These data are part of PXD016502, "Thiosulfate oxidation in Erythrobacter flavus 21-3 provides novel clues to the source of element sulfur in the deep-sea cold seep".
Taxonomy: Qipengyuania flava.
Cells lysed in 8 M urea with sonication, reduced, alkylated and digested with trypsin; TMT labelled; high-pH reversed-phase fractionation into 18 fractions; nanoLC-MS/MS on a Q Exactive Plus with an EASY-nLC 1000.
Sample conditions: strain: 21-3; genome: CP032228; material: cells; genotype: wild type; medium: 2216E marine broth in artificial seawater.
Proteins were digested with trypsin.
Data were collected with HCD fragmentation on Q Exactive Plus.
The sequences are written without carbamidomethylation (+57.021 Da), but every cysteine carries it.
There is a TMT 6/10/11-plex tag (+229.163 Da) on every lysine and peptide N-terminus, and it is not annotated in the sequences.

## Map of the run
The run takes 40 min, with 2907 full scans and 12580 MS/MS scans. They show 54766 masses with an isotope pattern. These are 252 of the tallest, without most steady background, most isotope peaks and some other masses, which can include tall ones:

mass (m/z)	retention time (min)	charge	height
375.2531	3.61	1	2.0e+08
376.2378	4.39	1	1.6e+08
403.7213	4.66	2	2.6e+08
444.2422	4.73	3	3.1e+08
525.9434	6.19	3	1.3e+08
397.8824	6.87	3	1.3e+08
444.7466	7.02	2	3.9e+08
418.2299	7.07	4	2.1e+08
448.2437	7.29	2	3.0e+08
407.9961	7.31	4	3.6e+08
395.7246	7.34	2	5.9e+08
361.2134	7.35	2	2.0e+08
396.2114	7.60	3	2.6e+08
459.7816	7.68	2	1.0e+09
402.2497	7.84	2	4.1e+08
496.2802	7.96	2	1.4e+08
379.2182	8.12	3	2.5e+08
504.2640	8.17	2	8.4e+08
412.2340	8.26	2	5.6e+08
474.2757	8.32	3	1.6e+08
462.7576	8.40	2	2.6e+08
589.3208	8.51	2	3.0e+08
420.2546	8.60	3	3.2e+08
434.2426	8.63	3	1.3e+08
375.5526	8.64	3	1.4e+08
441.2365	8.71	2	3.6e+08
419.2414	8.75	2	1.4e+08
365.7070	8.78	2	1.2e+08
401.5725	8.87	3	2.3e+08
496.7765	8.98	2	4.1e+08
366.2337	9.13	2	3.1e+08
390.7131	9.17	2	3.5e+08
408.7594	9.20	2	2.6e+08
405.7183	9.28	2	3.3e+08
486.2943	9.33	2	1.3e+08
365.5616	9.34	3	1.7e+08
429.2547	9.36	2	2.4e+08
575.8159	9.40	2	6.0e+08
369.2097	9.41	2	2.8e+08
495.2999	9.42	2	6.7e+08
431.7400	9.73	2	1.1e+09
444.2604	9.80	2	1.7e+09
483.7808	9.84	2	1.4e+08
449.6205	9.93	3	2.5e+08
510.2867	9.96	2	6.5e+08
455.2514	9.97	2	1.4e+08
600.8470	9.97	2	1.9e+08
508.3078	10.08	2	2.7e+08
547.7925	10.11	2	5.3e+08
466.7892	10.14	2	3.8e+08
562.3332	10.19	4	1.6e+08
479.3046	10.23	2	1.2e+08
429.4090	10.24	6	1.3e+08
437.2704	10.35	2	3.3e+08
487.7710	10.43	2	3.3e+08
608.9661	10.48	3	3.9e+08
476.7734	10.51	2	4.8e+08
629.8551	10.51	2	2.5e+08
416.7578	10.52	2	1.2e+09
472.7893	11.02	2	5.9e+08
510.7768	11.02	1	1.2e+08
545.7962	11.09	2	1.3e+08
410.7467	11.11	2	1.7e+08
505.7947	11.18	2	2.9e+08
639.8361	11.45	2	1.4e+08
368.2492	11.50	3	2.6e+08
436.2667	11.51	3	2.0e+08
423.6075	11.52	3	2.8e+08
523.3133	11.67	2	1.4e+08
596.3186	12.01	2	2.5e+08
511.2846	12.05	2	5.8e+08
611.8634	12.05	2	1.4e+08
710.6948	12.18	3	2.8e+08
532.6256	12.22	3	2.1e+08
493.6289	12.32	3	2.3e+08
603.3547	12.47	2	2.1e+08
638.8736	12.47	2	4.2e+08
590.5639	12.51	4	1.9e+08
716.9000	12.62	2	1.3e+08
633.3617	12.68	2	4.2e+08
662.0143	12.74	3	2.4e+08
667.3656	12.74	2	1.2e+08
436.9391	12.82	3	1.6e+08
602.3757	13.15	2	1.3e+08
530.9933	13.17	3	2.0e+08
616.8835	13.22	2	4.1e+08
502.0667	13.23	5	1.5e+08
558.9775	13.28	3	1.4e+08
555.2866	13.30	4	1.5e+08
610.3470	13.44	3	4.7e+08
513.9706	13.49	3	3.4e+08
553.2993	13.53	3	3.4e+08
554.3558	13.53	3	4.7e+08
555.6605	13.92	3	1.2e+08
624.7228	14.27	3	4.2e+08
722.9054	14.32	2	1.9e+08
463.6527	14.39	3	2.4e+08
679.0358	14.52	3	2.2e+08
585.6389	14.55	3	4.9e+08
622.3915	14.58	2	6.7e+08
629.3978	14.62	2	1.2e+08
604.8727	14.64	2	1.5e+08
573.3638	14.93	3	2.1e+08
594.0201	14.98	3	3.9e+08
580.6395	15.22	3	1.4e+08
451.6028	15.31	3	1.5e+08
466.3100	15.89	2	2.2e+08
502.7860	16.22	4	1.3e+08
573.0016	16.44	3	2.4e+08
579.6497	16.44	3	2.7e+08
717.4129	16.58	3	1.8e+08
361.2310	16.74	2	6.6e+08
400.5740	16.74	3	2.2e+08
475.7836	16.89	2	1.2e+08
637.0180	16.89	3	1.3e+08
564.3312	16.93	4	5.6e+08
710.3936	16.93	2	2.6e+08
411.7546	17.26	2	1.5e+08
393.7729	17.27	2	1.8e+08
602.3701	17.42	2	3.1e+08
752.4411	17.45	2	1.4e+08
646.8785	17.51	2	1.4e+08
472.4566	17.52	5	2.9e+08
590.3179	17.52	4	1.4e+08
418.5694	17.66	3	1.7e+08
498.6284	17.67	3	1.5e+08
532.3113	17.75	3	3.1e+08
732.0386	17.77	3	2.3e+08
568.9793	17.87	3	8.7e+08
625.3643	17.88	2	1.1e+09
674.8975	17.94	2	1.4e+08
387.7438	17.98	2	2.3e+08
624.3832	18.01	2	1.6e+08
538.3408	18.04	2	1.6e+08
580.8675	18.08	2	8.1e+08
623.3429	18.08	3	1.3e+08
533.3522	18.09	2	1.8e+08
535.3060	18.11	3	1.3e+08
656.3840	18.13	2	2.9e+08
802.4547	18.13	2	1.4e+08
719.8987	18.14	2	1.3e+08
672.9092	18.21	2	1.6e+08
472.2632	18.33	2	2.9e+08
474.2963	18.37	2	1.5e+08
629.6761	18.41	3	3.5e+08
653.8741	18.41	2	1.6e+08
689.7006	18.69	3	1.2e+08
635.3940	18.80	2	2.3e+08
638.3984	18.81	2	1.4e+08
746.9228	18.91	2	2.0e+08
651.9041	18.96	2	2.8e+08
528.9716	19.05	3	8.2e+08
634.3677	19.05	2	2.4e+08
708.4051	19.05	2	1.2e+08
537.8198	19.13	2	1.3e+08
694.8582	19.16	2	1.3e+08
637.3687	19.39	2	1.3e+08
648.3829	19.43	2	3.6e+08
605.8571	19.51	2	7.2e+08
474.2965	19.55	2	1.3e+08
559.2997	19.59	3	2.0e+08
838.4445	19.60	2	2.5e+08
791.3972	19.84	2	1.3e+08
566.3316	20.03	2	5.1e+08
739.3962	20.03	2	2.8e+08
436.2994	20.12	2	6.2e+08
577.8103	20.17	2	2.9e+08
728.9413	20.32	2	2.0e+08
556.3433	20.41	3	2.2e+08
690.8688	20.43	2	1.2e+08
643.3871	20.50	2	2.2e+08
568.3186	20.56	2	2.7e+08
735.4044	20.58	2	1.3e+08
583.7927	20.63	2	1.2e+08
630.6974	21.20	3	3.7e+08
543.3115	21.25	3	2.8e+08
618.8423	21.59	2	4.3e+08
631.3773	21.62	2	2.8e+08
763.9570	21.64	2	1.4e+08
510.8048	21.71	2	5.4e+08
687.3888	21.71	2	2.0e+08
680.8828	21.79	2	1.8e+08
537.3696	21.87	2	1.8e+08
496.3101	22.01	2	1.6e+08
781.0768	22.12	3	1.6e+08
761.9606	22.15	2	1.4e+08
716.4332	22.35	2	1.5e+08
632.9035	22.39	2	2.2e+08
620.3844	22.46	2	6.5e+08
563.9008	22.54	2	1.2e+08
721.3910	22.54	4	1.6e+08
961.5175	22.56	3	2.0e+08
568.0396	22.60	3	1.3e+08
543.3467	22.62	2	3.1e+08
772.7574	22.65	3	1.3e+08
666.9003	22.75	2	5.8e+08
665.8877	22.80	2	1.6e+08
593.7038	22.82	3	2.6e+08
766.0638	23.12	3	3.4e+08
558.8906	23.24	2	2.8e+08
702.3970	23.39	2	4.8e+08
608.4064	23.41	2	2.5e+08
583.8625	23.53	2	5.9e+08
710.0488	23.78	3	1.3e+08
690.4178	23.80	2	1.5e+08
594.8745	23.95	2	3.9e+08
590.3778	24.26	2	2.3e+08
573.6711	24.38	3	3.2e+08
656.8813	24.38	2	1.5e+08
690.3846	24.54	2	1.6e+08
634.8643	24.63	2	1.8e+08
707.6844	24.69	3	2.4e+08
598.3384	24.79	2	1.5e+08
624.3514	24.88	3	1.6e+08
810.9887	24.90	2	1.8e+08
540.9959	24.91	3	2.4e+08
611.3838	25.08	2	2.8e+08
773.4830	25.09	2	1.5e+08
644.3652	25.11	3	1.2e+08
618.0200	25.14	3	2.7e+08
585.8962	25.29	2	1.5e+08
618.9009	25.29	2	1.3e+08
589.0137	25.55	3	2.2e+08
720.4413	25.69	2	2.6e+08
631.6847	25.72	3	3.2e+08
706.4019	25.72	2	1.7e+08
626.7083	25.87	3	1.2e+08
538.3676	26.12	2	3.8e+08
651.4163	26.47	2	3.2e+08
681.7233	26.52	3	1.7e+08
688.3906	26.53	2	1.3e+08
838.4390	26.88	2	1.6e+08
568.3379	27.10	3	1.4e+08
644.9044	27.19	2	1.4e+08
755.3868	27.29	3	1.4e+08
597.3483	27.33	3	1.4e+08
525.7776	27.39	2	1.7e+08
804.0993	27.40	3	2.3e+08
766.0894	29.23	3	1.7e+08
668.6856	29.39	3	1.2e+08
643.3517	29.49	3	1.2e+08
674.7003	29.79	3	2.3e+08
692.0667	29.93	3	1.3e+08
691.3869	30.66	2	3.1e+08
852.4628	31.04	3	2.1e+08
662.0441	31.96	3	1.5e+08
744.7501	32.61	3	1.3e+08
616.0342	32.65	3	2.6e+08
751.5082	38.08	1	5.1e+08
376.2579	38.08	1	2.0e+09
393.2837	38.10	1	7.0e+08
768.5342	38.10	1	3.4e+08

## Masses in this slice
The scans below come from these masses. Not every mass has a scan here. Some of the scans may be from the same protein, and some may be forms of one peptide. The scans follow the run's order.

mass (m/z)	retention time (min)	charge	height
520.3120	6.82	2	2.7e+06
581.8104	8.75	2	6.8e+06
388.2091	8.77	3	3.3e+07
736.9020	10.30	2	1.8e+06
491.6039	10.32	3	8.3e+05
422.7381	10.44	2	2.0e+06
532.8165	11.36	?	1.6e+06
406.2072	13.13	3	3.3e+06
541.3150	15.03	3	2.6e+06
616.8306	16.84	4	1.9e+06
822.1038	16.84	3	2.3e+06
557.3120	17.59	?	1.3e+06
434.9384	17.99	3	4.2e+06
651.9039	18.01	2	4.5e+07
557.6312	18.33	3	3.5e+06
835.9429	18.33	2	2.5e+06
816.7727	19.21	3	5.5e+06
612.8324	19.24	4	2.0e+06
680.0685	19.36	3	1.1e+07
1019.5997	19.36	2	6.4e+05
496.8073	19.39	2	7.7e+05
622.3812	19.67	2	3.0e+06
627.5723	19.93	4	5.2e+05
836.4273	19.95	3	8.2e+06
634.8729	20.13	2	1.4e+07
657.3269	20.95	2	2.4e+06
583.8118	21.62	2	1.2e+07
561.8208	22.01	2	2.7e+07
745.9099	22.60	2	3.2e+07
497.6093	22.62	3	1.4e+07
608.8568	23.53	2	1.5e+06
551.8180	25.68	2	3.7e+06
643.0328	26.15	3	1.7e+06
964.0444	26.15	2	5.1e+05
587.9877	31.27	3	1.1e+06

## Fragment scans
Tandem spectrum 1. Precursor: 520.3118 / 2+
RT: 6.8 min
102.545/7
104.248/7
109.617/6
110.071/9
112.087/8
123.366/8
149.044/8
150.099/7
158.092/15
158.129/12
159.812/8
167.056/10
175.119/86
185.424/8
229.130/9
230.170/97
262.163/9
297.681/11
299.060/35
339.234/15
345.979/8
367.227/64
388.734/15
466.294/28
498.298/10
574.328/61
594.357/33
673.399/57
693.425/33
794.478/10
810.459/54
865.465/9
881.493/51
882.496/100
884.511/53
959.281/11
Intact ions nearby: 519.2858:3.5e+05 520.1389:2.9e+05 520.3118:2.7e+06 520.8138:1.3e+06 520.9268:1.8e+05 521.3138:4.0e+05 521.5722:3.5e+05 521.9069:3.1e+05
Interpreted peaks: imm(H) (110.07) | imm(R-NH3) (112.09) | y1-NH3 (158.09) | y1 (175.12) | y2-NH3 (229.13) | whole tag (230.17) | b4++ (297.68) | a1 (339.23) | b1 (367.23) | b6-H2O++ (388.73) | b2 (466.29) | y6 (574.33) | b4 (594.36) | y7 (673.40) | b5 (693.43) | b6 (794.48)
Leading candidate: HVGAVTAR [confident, 99%]
Source protein: DNA ligase (ligA, A0A3T1CJB4, Qipengyuania flava)

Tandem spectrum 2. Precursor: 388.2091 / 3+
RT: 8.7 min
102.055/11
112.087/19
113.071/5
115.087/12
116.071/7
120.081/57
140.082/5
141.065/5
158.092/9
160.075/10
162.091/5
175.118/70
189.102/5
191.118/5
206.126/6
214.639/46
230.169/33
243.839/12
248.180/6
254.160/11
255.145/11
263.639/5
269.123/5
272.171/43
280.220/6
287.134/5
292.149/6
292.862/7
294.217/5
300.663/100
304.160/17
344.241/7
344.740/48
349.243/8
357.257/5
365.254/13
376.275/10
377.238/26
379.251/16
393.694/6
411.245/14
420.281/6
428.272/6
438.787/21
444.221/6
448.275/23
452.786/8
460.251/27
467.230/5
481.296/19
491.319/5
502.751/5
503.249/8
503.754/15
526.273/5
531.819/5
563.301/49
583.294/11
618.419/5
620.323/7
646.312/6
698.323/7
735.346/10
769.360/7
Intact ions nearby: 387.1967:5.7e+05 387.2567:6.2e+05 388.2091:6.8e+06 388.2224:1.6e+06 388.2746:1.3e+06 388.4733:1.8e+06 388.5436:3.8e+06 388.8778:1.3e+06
Interpreted peaks: imm(R-NH3) (112.09) | imm(F) (120.08) | y1-NH3 (158.09) | y1 (175.12) | y3-NH3++ (206.13) | y3++ (214.64) | whole tag (230.17) | y2-H2O (254.16) | y2-NH3 (255.15) | y4-NH3++ (263.64) | y2 (272.17) | y5-NH3++ (292.15) | y5++ (300.66) | a1 (349.24) | b1 (377.24) | y7++ (393.69) | y3-NH3 (411.25) | a2 (420.28) | y3 (428.27) | b2 (448.28) | y4-NH3 (526.27) | b3 (563.30) | y5-NH3 (583.29) | b4 (620.32) | y6-NH3 (698.32) | b5 (735.35) | y7-NH3 (769.36)
Leading candidate: FADGDRPR [confident, 99%]
Source protein: Carnitine dehydratase (D0Y83_04120, A0A5P6N977, Qipengyuania flava)

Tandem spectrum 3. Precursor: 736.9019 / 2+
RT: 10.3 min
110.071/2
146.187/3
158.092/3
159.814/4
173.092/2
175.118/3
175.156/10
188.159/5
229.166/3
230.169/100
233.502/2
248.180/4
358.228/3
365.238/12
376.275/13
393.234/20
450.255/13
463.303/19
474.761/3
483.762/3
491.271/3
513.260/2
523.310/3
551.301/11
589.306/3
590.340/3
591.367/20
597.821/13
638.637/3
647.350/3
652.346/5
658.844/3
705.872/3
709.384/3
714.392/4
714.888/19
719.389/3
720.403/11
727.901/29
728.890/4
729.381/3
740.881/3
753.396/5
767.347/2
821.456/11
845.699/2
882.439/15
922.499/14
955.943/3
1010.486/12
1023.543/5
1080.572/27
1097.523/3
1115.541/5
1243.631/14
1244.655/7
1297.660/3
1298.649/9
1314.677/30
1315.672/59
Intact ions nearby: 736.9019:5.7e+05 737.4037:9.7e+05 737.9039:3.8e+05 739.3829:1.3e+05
Interpreted peaks: whole tag (230.17) | a1 (365.24) | y1 (376.28) | b1 (393.23) | b2 (450.26) | y2 (463.30) | a3 (523.31) | b3 (551.30) | y3 (591.37) | b4 (652.35) | y4 (720.40) | precursor-H2O++ (727.90) | b5 (753.40) | y5 (821.46) | b6 (882.44) | y6 (922.50) | b7 (1010.49) | y7 (1023.54) | y8 (1080.57) | b8 (1097.52)
Leading candidate: YGTTTEQSK [confident, 99%]
Source protein: DsbA family oxidoreductase (D0Y83_13450, A0A5P6NDT3, Qipengyuania flava)

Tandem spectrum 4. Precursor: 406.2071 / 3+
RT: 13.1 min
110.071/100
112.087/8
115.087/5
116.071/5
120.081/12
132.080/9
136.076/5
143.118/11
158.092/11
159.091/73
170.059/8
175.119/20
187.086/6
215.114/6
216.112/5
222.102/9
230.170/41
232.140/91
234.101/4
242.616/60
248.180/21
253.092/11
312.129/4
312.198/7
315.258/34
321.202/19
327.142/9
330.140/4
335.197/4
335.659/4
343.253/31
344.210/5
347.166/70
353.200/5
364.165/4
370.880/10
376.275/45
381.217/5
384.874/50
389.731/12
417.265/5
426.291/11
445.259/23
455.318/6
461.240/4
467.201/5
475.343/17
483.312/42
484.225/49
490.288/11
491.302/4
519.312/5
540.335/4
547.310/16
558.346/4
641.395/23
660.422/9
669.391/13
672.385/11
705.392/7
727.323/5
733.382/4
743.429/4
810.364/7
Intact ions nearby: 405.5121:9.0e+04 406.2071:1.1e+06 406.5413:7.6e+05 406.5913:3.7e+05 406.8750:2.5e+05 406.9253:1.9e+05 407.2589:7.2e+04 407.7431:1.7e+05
Interpreted peaks: imm(H) (110.07) | imm(R-NH3) (112.09) | y1-NH3 (158.09) | imm(W) (159.09) | y1 (175.12) | y2-NH3 (215.11) | whole tag (230.17) | y2 (232.14) | y4-NH3++ (234.10) | y4++ (242.62) | HD internal (253.09) | a1 (315.26) | y5-NH3++ (327.14) | y3-NH3 (330.14) | y5++ (335.66) | b1 (343.25) | y3 (347.17) | y6++ (364.17) | precursor-CH4SO+++ (384.87) | b2-CH4SO (426.29) | y4-NH3 (467.20) | b3-CH4SO (483.31) | y4 (484.23) | b2 (490.29) | a3 (519.31) | b3 (547.31) | b4-CH4SO (669.39) | a4 (705.39) | y6 (727.32) | b4 (733.38) | y7-CH4SO (810.36)
Leading candidate: IM(ox)GWHDGR [confident, 99%]
Source protein: Carnitine dehydratase (D0Y83_04120, A0A5P6N977, Qipengyuania flava)

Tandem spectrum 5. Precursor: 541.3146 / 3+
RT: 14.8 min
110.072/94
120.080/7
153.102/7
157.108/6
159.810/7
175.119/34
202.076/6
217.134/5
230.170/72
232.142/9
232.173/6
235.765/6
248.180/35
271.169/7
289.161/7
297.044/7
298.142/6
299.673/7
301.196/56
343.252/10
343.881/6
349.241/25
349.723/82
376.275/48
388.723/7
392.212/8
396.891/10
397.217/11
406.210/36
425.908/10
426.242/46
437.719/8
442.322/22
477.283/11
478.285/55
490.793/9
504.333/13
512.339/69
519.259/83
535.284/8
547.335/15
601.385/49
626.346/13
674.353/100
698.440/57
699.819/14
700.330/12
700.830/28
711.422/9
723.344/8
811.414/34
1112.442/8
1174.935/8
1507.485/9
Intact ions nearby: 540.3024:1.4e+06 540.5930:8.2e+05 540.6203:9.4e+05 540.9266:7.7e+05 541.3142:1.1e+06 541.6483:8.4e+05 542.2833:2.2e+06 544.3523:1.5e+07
Interpreted peaks: imm(H) (110.07) | whole tag (230.17) | y3++ (301.20) | y4++ (349.72) | y1 (376.28) | b5++ (406.21) | y2 (504.33) | y3 (601.39) | b4 (674.35) | y4 (698.44) | b5 (811.41)
Leading candidate: TDLDHLPPQK [confident, 99%]
Source protein: HEPN domain-containing protein (D0Y83_05545, A0A5P6NA19, Qipengyuania flava)

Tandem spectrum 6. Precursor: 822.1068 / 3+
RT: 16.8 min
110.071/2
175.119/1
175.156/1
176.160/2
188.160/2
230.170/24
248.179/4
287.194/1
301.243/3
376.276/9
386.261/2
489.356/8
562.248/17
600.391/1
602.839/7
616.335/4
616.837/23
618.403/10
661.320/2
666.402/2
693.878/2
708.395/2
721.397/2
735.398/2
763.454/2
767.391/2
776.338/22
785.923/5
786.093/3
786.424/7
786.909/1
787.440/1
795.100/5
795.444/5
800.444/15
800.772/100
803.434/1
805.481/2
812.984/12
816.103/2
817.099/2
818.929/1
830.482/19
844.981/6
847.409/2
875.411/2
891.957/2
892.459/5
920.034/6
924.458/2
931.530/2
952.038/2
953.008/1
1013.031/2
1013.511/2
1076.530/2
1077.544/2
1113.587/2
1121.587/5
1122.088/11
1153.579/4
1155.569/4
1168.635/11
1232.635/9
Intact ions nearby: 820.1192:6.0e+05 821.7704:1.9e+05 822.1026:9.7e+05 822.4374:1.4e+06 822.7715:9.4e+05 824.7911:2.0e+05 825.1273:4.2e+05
Interpreted peaks: whole tag (230.17) | b1 (287.19) | y1 (376.28) | y2 (489.36) | b3 (562.25) | y3-H2O (600.39) | b7++ (616.84) | y3 (618.40) | b4 (661.32) | b9++ (693.88) | y10-CH4SO++ (763.45) | b10++ (767.39) | b5 (776.34) | y10++ (795.44) | precursor-CH4SO+++ (800.77) | y11-CH4SO++ (812.98) | precursor-H2O+++ (816.10) | y5 (830.48) | y11++ (844.98) | b6 (875.41) | y13-CH4SO++ (920.03) | y6 (931.53) | y13++ (952.04) | y9-CH4SO (1168.64) | y9 (1232.64)
Leading candidate: GCDVDVKPGM(ox)TPDELK [confident, 99%]
Source protein: D-3-phosphoglycerate dehydrogenase (D0Y83_07260, A0A5P6NAW8, Qipengyuania flava)

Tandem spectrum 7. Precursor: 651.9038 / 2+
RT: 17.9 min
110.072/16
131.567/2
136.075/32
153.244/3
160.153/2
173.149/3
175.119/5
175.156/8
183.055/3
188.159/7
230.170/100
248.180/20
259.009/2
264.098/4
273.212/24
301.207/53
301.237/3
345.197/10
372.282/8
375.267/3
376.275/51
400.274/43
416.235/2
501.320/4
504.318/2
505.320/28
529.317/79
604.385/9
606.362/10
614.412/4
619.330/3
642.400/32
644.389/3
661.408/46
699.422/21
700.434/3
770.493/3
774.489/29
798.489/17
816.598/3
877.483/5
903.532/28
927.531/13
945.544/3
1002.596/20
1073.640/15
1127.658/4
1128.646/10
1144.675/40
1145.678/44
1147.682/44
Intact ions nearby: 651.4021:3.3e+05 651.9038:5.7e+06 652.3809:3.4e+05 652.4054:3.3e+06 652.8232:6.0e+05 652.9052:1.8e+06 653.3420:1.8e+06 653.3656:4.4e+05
Interpreted peaks: whole tag (230.17) | a1 (273.21) | b1 (301.21) | a2 (372.28) | y1 (376.28) | b2 (400.27) | a3 (501.32) | y2 (505.32) | b3 (529.32) | y3 (604.39) | b4 (642.40) | y4 (661.41) | b5 (699.42) | a6 (770.49) | y5 (774.49) | b6 (798.49) | y6 (903.53) | b7 (927.53) | y7 (1002.60)
Leading candidate: AVEIGVEK [confident, 99%]
Source protein: D-3-phosphoglycerate dehydrogenase (D0Y83_07260, A0A5P6NAW8, Qipengyuania flava)

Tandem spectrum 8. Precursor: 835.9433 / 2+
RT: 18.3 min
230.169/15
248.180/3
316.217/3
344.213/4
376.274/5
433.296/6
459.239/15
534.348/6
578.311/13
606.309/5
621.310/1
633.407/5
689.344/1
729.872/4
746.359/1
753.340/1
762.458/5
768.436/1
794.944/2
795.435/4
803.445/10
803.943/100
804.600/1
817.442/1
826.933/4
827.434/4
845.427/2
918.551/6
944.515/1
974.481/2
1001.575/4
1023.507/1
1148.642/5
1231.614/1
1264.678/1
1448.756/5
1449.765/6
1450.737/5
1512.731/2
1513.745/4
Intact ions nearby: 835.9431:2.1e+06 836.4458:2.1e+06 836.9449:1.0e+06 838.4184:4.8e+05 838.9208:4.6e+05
Interpreted peaks: whole tag (230.17) | a1 (316.22) | b1 (344.21) | y1 (376.27) | y2 (433.30) | b2 (459.24) | y3 (534.35) | a3 (578.31) | b3 (606.31) | y4 (633.41) | b4-CH4SO (689.34) | b4 (753.34) | y5 (762.46) | precursor-CH4SO++ (803.94) | precursor-H2O++ (826.93) | precursor-NH3++ (827.43) | y7 (918.55) | b7-CH4SO (974.48) | y8-CH4SO (1001.58) | y9-CH4SO (1148.64) | b10-CH4SO (1231.61)
Leading candidate: NDFM(ox)GVEVTGK [confident, 99%]
Source protein: D-3-phosphoglycerate dehydrogenase (D0Y83_07260, A0A5P6NAW8, Qipengyuania flava)

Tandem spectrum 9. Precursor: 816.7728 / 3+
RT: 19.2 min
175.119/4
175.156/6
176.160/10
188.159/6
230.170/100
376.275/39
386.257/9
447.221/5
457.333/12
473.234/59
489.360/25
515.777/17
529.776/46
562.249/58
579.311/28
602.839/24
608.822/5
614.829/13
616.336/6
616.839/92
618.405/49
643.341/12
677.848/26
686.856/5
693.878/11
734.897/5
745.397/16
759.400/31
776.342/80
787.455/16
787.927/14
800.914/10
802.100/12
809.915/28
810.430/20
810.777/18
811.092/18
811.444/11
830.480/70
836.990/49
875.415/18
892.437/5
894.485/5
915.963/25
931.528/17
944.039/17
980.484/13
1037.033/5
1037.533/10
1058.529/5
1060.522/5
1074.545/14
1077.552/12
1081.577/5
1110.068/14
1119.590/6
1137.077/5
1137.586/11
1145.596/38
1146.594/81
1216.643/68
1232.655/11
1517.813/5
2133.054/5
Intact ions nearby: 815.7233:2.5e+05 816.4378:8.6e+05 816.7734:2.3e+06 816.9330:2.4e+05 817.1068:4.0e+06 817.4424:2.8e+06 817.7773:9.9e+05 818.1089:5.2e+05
Relative to scan 6, the neutral mass is about 16.00 Da lighter. Recurring here: that scan's b6, b7++, b9++, y1, y2, y3, y5 and y6. Moved by the same mass, divided by the ion's charge: scan 6's b10++ to 759.40, y9 to 1216.64, y10++ to 787.46, y11++ to 836.99, y13++ to 944.04.
Interpreted peaks: whole tag (230.17) | y1 (376.28) | b2 (447.22) | VK internal (457.33) | y2 (489.36) | b3 (562.25) | y9++ (608.82) | b7++ (616.84) | y3 (618.41) | b9++ (693.88) | b10++ (759.40) | b5 (776.34) | y10++ (787.46) | b11-H2O++ (800.91) | b11++ (809.92) | precursor-H2O+++ (810.78) | precursor-NH3+++ (811.09) | y5 (830.48) | y11++ (836.99) | b6 (875.42) | b13++ (915.96) | y6 (931.53) | y13++ (944.04) | b14++ (980.48) | b15++ (1037.03) | b15++ isotope (1037.53) | y15++ (1081.58) | y8 (1119.59) | y9 (1216.64) | b7 (1232.66)
Leading candidate: GCDVDVKPGMTPDELK [confident, 99%]
Source protein: D-3-phosphoglycerate dehydrogenase (D0Y83_07260, A0A5P6NAW8, Qipengyuania flava)

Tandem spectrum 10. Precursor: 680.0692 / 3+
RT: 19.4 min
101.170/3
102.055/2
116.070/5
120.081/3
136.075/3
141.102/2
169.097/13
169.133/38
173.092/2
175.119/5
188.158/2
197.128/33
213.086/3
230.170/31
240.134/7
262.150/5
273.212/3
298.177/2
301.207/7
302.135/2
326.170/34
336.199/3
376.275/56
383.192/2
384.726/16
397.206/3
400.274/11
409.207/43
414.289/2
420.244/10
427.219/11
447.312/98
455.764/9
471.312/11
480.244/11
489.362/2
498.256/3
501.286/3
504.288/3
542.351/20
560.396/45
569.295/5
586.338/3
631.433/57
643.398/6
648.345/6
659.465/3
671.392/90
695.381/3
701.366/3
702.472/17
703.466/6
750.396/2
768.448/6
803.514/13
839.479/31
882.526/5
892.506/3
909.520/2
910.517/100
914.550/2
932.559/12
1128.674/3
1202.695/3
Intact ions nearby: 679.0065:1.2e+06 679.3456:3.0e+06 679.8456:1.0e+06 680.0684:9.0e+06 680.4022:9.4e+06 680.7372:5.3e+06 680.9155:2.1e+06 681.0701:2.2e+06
Interpreted peaks: imm(E) (102.06) | PA-CO internal (141.10) | PA internal (169.10) | PV-CO internal (169.13) | TA internal (173.09) | PV internal (197.13) | whole tag (230.17) | PAA internal (240.13) | a1 (273.21) | b1 (301.21) | ETA internal (302.14) | PVE internal (326.17) | y1 (376.28) | APVE internal (397.21) | b2 (400.27) | PVET internal (427.22) | y2 (447.31) | b3 (471.31) | PVETA internal (498.26) | b4 (542.35) | y3 (560.40) | PVETAA internal (569.30) | y4 (631.43) | a5 (643.40) | b5 (671.39) | y5 (702.47) | b6 (768.45) | y6 (803.51) | b7 (839.48) | a8 (882.53) | b8-H2O (892.51) | b8 (910.52) | y7-H2O (914.55) | y7 (932.56) | y9 (1128.67)
Leading candidate: AVAAEPAAPVETAAIAK [confident, 99%]
Source protein: Phasin family protein (D0Y83_15420, A0A5P6NEL1, Qipengyuania flava)

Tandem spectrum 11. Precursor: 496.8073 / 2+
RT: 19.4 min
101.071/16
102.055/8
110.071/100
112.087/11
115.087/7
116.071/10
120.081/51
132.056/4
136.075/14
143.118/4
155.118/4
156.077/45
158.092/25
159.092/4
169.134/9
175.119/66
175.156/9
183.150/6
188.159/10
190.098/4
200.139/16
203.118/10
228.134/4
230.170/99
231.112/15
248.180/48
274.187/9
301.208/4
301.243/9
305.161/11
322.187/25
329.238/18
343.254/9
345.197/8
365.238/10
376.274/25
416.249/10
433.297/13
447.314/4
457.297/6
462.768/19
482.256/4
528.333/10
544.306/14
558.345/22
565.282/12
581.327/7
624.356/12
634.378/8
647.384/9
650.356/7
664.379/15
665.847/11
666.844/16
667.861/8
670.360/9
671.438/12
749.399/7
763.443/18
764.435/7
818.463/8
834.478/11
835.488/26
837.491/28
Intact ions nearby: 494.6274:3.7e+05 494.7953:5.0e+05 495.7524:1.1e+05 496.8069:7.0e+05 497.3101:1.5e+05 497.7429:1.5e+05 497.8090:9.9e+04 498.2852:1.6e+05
Interpreted peaks: imm(R-NH3) (112.09) | imm(F) (120.08) | y1-NH3 (158.09) | y1 (175.12) | whole tag (230.17) | a1 (301.24) | y2-NH3 (305.16) | y2 (322.19) | b1 (329.24) | b3 (457.30) | b4 (558.35) | y6 (664.38)
Leading candidate: VGATIFR [leaning, 70%]
Source protein: ABC transporter permease (D0Y83_03810, A0A5P6N8Z7, Qipengyuania flava), if the peptide is right

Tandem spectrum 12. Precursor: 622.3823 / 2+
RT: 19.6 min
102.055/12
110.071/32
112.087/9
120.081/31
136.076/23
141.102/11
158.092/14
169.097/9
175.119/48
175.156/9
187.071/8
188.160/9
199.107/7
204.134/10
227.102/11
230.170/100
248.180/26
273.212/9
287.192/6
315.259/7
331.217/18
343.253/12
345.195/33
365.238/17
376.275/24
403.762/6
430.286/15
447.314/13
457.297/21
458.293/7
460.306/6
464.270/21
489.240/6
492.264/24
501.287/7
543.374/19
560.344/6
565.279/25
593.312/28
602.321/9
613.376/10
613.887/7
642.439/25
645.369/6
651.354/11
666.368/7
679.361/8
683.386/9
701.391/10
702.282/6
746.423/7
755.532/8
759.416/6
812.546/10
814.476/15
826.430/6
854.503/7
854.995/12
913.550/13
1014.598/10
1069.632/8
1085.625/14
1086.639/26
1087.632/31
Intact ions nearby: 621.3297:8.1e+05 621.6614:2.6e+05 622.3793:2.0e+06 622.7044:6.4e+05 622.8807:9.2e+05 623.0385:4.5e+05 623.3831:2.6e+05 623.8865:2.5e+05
Interpreted peaks: imm(E) (102.06) | imm(R-NH3) (112.09) | y1-NH3 (158.09) | y1 (175.12) | whole tag (230.17) | b1 (331.22) | b2 (430.29) | y5 (489.24) | b3 (543.37) | y6 (602.32) | precursor-H2O++ (613.38) | b4 (642.44) | y7-H2O (683.39) | y7 (701.39) | b6 (812.55) | y8 (814.48) | y9 (913.55) | b9 (1069.63)
Leading candidate: TVLVLGAGER [confident, 99%]
Source protein: Sugar transferase (EKJ_15740, A0A3T1CIC0, Qipengyuania flava)

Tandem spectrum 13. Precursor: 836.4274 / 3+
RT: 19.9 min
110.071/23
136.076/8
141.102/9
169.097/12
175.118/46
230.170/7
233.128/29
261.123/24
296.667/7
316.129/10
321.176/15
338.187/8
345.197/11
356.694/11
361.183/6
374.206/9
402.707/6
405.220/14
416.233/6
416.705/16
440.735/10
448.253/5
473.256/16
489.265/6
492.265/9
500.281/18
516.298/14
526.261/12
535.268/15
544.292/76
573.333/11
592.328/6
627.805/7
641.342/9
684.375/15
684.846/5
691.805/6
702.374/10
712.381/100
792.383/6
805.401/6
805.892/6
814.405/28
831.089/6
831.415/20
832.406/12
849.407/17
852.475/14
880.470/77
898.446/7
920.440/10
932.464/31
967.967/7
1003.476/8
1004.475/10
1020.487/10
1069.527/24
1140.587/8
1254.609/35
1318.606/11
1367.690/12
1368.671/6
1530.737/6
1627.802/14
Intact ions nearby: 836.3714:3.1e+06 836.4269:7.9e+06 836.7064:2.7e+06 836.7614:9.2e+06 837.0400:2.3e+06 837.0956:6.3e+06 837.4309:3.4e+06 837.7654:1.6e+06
Interpreted peaks: imm(H) (110.07) | imm(Y) (136.08) | AP-CO internal (141.10) | AP internal (169.10) | y1 (175.12) | whole tag (230.17) | PY-CO internal (233.13) | PY internal (261.12) | b1 (345.20) | y3 (361.18) | PYL internal (374.21) | b2 (416.23) | b3 (473.26) | a4 (516.30) | y9-H2O++ (526.26) | y9++ (535.27) | b4 (544.29) | y5 (573.33) | y11++ (627.81) | b5 (641.34) | y6-H2O (684.38) | y6 (702.37) | b6 (712.38) | y14-H2O++ (805.40) | y14-NH3++ (805.89) | y14++ (814.41) | y7 (831.42) | a8 (852.48) | b8 (880.47) | y16++ (898.45) | y8 (932.46) | b17++ (967.97) | y9 (1069.53) | b10 (1140.59) | y11 (1254.61) | y12 (1367.69) | y13 (1530.74) | y14 (1627.80)
Leading candidate: DAGAPAPAPYLGQHTEEVLADR [confident, 99%]
Source protein: Carnitine dehydratase (D0Y83_04120, A0A5P6N977, Qipengyuania flava)

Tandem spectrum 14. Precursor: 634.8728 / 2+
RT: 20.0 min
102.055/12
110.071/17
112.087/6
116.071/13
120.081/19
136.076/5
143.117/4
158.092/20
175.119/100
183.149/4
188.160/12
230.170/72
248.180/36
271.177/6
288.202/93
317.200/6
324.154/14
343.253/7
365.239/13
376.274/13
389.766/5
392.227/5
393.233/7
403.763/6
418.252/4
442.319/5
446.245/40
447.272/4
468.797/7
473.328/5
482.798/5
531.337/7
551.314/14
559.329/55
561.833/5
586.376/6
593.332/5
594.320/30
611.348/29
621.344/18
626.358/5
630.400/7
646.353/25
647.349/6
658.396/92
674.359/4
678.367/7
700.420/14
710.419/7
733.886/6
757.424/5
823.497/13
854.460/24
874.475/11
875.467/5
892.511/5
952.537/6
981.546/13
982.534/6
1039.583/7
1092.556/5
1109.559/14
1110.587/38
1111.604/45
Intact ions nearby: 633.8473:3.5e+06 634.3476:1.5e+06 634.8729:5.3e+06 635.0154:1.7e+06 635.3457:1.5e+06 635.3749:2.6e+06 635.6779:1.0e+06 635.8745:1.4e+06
Interpreted peaks: imm(E) (102.06) | imm(R-NH3) (112.09) | y1-NH3 (158.09) | y1 (175.12) | whole tag (230.17) | y2-NH3 (271.18) | y2 (288.20) | b1 (317.20) | PPE internal (324.15) | a2 (418.25) | b2 (446.25) | a3 (531.34) | b3 (559.33) | y5-H2O (593.33) | y5-NH3 (594.32) | y5 (611.35) | precursor-NH3++ (626.36) | a4 (630.40) | b4 (658.40) | y6 (710.42) | y7 (823.50) | y8 (952.54) | b7 (981.55)
Leading candidate: SEIVPPELR [confident, 99%]
Source protein: TetR/AcrR family transcriptional regulator (D0Y83_00845, A0A5P6N7T1, Qipengyuania flava)

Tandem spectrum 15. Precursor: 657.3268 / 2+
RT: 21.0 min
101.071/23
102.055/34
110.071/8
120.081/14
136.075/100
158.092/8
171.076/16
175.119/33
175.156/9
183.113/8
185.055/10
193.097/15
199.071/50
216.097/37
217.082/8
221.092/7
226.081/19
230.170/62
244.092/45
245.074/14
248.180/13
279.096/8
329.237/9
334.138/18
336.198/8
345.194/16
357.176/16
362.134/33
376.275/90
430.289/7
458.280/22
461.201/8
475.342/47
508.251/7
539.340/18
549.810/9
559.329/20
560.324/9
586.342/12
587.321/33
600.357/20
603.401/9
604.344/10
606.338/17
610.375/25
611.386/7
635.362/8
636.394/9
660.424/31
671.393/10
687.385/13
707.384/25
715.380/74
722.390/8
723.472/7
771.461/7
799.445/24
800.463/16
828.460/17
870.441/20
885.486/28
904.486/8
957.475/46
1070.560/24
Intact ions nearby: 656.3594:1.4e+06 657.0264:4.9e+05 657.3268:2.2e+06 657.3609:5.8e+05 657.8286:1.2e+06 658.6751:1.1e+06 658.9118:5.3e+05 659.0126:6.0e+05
Interpreted peaks: none made
Leading candidate: not identified

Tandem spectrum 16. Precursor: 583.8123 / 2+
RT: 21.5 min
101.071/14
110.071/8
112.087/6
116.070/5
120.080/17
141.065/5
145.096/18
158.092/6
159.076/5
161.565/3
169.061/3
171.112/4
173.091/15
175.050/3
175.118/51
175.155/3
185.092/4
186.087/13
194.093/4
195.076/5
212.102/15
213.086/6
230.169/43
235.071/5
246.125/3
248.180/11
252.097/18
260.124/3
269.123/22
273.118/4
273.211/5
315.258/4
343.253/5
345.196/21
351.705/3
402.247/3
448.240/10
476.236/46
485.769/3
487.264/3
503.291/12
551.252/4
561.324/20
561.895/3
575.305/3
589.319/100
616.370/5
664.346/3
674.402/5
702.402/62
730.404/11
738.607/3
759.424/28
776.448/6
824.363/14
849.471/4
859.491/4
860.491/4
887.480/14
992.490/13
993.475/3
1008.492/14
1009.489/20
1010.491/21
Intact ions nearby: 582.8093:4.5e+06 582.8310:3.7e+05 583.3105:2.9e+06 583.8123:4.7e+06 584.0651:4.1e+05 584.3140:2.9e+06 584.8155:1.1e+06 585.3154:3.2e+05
Interpreted peaks: imm(R-NH3) (112.09) | imm(F) (120.08) | y1-NH3 (158.09) | y1 (175.12) | whole tag (230.17) | y2-NH3 (273.12) | a1 (315.26) | b1 (343.25) | b2 (503.29) | y5 (551.25) | precursor-NH3++ (575.31) | b3 (616.37) | y6 (664.35) | b5 (730.40) | y7 (824.36) | b7 (992.49)
Leading candidate: ICIGGFDR [fairly confident, 95%]
Source protein: TetR/AcrR family transcriptional regulator (D0Y83_00845, A0A5P6N7T1, Qipengyuania flava)

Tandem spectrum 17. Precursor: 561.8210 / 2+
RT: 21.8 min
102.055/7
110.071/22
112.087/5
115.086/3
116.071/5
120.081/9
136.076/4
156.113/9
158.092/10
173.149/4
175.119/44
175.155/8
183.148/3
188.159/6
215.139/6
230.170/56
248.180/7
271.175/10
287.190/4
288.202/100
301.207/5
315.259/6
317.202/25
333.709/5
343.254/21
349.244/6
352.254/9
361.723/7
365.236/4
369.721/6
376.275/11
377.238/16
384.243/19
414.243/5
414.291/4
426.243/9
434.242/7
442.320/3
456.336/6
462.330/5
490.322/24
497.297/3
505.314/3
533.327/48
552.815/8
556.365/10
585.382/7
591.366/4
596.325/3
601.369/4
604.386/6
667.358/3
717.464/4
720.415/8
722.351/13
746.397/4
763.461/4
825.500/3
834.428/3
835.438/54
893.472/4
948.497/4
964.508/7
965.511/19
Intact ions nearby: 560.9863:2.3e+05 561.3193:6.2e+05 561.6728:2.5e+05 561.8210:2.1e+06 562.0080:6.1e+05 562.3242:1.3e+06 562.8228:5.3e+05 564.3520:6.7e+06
Interpreted peaks: imm(E) (102.06) | imm(R-NH3) (112.09) | imm(F) (120.08) | y1-NH3 (158.09) | y1 (175.12) | whole tag (230.17) | y2-NH3 (271.18) | y2 (288.20) | b1 (317.20) | precursor-H2O++ (552.82) | b4 (722.35) | b5 (835.44)
Leading candidate: SEFEILR [fairly confident, 95%]
Source protein: N-acetyl-gamma-glutamyl-phosphate reductase (argC, A0A5P6NAJ7, Qipengyuania flava)

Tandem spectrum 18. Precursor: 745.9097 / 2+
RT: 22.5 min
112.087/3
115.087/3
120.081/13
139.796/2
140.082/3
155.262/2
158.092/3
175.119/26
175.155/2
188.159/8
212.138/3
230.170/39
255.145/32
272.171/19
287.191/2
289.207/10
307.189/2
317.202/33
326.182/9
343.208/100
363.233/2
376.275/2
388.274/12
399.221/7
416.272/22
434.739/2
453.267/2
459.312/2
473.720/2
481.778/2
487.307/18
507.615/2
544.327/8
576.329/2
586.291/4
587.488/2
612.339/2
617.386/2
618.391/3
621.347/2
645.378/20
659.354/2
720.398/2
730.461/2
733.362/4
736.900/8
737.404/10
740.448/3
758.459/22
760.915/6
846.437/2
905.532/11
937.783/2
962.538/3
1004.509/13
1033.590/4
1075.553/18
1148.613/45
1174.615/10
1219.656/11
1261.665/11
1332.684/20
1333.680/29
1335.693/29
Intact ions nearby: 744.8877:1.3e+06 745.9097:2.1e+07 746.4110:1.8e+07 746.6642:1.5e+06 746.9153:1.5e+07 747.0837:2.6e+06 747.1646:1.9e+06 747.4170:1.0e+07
Interpreted peaks: imm(R-NH3) (112.09) | imm(F) (120.08) | y1-NH3 (158.09) | y1 (175.12) | whole tag (230.17) | y2-NH3 (255.15) | y2 (272.17) | a1 (289.21) | b1 (317.20) | y3-NH3 (326.18) | y3 (343.21) | a2 (388.27) | b2 (416.27) | a3 (459.31) | b3 (487.31) | b4 (544.33) | y6 (586.29) | b5 (645.38) | a6 (730.46) | y7 (733.36) | precursor-H2O++ (736.90) | precursor-NH3++ (737.40) | b6-H2O (740.45) | b6 (758.46) | y8 (846.44) | b7 (905.53) | b8 (962.54) | y10 (1004.51) | b9 (1033.59) | y11 (1075.55) | b10 (1148.61) | y12 (1174.62) | b11 (1219.66)
Leading candidate: SVAGTLFGADAPR [confident, 99%]
Source protein: D-3-phosphoglycerate dehydrogenase (D0Y83_07260, A0A5P6NAW8, Qipengyuania flava)

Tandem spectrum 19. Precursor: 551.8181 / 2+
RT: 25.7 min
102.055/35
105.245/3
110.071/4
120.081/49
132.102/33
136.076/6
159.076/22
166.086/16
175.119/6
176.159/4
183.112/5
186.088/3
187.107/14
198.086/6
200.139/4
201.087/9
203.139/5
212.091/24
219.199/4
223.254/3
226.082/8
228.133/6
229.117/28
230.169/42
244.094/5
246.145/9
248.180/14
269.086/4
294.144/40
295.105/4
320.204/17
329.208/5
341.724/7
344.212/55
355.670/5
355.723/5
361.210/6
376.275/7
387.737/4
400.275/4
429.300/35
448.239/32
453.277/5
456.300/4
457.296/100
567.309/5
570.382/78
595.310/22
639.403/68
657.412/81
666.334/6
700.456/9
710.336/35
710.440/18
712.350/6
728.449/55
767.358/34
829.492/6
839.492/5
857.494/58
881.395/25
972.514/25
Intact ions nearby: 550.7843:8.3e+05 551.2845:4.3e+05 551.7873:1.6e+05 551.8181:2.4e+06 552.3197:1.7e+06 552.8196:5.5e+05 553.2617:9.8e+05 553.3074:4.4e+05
Interpreted peaks: imm(E) (102.06) | y1 (132.10) | SA internal (159.08) | AE internal (201.09) | EN-H2O internal (226.08) | y2-H2O (228.13) | y2-NH3 (229.12) | whole tag (230.17) | EN internal (244.09) | y2 (246.15) | b1 (344.21) | a2 (429.30) | b2 (457.30) | b3 (570.38) | b4-H2O (639.40) | b4 (657.41) | a5 (700.46) | b5-H2O (710.44) | b5 (728.45) | a6 (829.49) | b6 (857.49)
Leading candidate: NILSAENL [confident, 99%]
Source protein: D-3-phosphoglycerate dehydrogenase (D0Y83_07260, A0A5P6NAW8, Qipengyuania flava)

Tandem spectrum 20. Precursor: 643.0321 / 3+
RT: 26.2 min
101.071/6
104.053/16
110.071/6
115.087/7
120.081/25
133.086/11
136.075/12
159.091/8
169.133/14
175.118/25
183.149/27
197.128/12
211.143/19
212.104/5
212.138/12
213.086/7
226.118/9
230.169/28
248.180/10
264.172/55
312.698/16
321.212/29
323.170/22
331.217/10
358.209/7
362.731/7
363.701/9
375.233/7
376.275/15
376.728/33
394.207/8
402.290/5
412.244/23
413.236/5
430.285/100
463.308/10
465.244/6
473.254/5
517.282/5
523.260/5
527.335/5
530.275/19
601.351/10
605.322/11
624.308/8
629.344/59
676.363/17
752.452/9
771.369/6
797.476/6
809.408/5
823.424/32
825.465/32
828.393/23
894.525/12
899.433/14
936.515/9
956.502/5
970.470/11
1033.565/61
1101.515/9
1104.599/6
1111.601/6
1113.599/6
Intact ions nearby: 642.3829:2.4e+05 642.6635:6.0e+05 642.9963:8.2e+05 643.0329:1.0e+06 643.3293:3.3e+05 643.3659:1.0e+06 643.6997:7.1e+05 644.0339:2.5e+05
Interpreted peaks: imm(Q) (101.07) | imm(F) (120.08) | y1 (175.12) | whole tag (230.17) | PPQ internal (323.17) | b1 (331.22) | y3-NH3 (358.21) | y3 (375.23) | PPQA internal (394.21) | a2 (402.29) | b2 (430.29) | PPQAA internal (465.24) | y9++ (517.28) | b3 (527.34) | y5 (605.32) | y6 (676.36) | b5 (752.45) | y7 (823.42) | b7 (894.53) | y8 (936.52) | y9 (1033.57) | y10 (1104.60)
Leading candidate: TVPPQAAPLFATELSR [confident, 99%]
Source protein: PilZ domain-containing protein (EKJ_25440, A0A3T1CL32, Qipengyuania flava)
Probable co-eluting peptide: NEGVPVMAAGFTNFSR/3 at m/z 642.66, with b2 (473.25) | y4 (523.26) | b3 (530.28) | y5 (624.31) | b4 (629.34) | b6 (825.47) | y7 (828.39) | y8 (899.43) | b7 (956.50) | y9 (970.47) | y10 (1101.52)

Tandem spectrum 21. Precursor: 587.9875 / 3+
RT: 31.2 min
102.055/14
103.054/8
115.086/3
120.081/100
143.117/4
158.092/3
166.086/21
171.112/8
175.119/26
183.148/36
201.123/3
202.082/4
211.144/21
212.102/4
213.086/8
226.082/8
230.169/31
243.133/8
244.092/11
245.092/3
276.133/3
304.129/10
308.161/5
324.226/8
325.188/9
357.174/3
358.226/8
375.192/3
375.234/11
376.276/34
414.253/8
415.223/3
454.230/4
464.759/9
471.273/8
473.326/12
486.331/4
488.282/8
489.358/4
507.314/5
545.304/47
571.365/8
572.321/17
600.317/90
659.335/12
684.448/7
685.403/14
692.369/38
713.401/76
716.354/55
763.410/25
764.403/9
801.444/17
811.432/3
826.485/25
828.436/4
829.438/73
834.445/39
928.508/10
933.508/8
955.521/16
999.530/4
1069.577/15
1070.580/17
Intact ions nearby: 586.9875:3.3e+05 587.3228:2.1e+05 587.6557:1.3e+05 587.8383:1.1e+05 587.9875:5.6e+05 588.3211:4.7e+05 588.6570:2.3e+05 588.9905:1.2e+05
Interpreted peaks: imm(E) (102.06) | imm(F) (120.08) | GL-CO internal (143.12) | y1-NH3 (158.09) | GL internal (171.11) | y1 (175.12) | whole tag (230.17) | AFG internal (276.13) | b1 (358.23) | y3 (375.19) | y4 (488.28) | y5 (545.30) | b3 (659.34) | y6 (692.37) | b4 (716.35) | y7 (763.41) | a5 (801.44) | b5-H2O (811.43) | b5 (829.44) | y8 (834.45) | b6 (928.51) | y9 (933.51) | b8 (1070.58)
Leading candidate: QWDGLVAAFGIAER [confident, 99%]
Source protein: Carnitine dehydratase (D0Y83_04120, A0A5P6N977, Qipengyuania flava)

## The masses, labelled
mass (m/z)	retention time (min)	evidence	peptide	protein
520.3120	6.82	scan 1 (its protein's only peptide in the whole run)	HVGAVTAR	ligA (rests on one peptide)
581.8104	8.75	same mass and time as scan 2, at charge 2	FADGDRPR	Carnitine dehydratase (A0A5P6N977)
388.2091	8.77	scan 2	FADGDRPR	Carnitine dehydratase (A0A5P6N977)
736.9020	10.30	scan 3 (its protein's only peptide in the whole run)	YGTTTEQSK	DsbA family oxidoreductase (A0A5P6NDT3) (rests on one peptide)
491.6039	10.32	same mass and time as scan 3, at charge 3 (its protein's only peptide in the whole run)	YGTTTEQSK	DsbA family oxidoreductase (A0A5P6NDT3) (rests on one peptide)
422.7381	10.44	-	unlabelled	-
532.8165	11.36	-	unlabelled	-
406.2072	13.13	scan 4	IM(ox)GWHDGR	Carnitine dehydratase (A0A5P6N977)
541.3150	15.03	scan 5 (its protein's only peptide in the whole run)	TDLDHLPPQK	HEPN domain-containing protein (A0A5P6NA19) (rests on one peptide)
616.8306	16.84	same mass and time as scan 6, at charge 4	GCDVDVKPGM(ox)TPDELK	D-3-phosphoglycerate dehydrogenase (A0A5P6NAW8)
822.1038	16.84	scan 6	GCDVDVKPGM(ox)TPDELK	D-3-phosphoglycerate dehydrogenase (A0A5P6NAW8)
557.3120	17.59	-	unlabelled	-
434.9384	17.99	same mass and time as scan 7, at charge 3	AVEIGVEK	D-3-phosphoglycerate dehydrogenase (A0A5P6NAW8)
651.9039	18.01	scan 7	AVEIGVEK	D-3-phosphoglycerate dehydrogenase (A0A5P6NAW8)
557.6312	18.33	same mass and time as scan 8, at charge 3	NDFM(ox)GVEVTGK	D-3-phosphoglycerate dehydrogenase (A0A5P6NAW8)
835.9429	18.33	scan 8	NDFM(ox)GVEVTGK	D-3-phosphoglycerate dehydrogenase (A0A5P6NAW8)
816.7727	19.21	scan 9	GCDVDVKPGMTPDELK	D-3-phosphoglycerate dehydrogenase (A0A5P6NAW8)
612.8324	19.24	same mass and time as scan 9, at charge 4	GCDVDVKPGMTPDELK	D-3-phosphoglycerate dehydrogenase (A0A5P6NAW8)
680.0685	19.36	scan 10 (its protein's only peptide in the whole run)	AVAAEPAAPVETAAIAK	Phasin family protein (A0A5P6NEL1) (rests on one peptide)
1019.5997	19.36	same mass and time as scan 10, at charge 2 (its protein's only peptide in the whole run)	AVAAEPAAPVETAAIAK	Phasin family protein (A0A5P6NEL1) (rests on one peptide)
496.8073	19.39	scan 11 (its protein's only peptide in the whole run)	VGATIFR (uncertain)	ABC transporter permease (A0A5P6N8Z7), if the peptide is right (rests on one peptide)
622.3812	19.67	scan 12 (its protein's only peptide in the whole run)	TVLVLGAGER	Sugar transferase (A0A3T1CIC0) (rests on one peptide)
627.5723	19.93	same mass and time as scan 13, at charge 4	DAGAPAPAPYLGQHTEEVLADR	Carnitine dehydratase (A0A5P6N977)
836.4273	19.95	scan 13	DAGAPAPAPYLGQHTEEVLADR	Carnitine dehydratase (A0A5P6N977)
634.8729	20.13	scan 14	SEIVPPELR	TetR/AcrR family transcriptional regulator (A0A5P6N7T1)
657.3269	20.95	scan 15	unlabelled	-
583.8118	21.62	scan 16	ICIGGFDR	TetR/AcrR family transcriptional regulator (A0A5P6N7T1)
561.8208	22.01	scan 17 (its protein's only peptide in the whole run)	SEFEILR	argC (rests on one peptide)
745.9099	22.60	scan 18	SVAGTLFGADAPR	D-3-phosphoglycerate dehydrogenase (A0A5P6NAW8)
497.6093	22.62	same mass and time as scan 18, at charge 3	SVAGTLFGADAPR	D-3-phosphoglycerate dehydrogenase (A0A5P6NAW8)
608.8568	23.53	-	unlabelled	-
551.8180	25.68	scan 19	NILSAENL	D-3-phosphoglycerate dehydrogenase (A0A5P6NAW8)
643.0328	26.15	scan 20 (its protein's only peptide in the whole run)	TVPPQAAPLFATELSR	PilZ domain-containing protein (A0A3T1CL32) (rests on one peptide)
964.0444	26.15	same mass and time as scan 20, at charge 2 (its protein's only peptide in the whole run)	TVPPQAAPLFATELSR	PilZ domain-containing protein (A0A3T1CL32) (rests on one peptide)
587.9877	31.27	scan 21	QWDGLVAAFGIAER	Carnitine dehydratase (A0A5P6N977)

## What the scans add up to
- Scans 2, 4, 13 and 21: 4 peptides of Carnitine dehydratase (D0Y83_04120, A0A5P6N977, Qipengyuania flava). These scans cover residues 123-130, 255-268, 280-287 and 368-389 of its 415 residues.
- Scans 6, 7, 8, 9, 18 and 19: 5 peptides of D-3-phosphoglycerate dehydrogenase (D0Y83_07260, A0A5P6NAW8, Qipengyuania flava). These scans cover residues 24-39, 133-143, 180-187, 212-219 and 426-438 of its 527 residues.
- Scans 14 and 16: 2 peptides of TetR/AcrR family transcriptional regulator (D0Y83_00845, A0A5P6N7T1, Qipengyuania flava). These scans cover residues 93-101 and 132-139 of its 226 residues.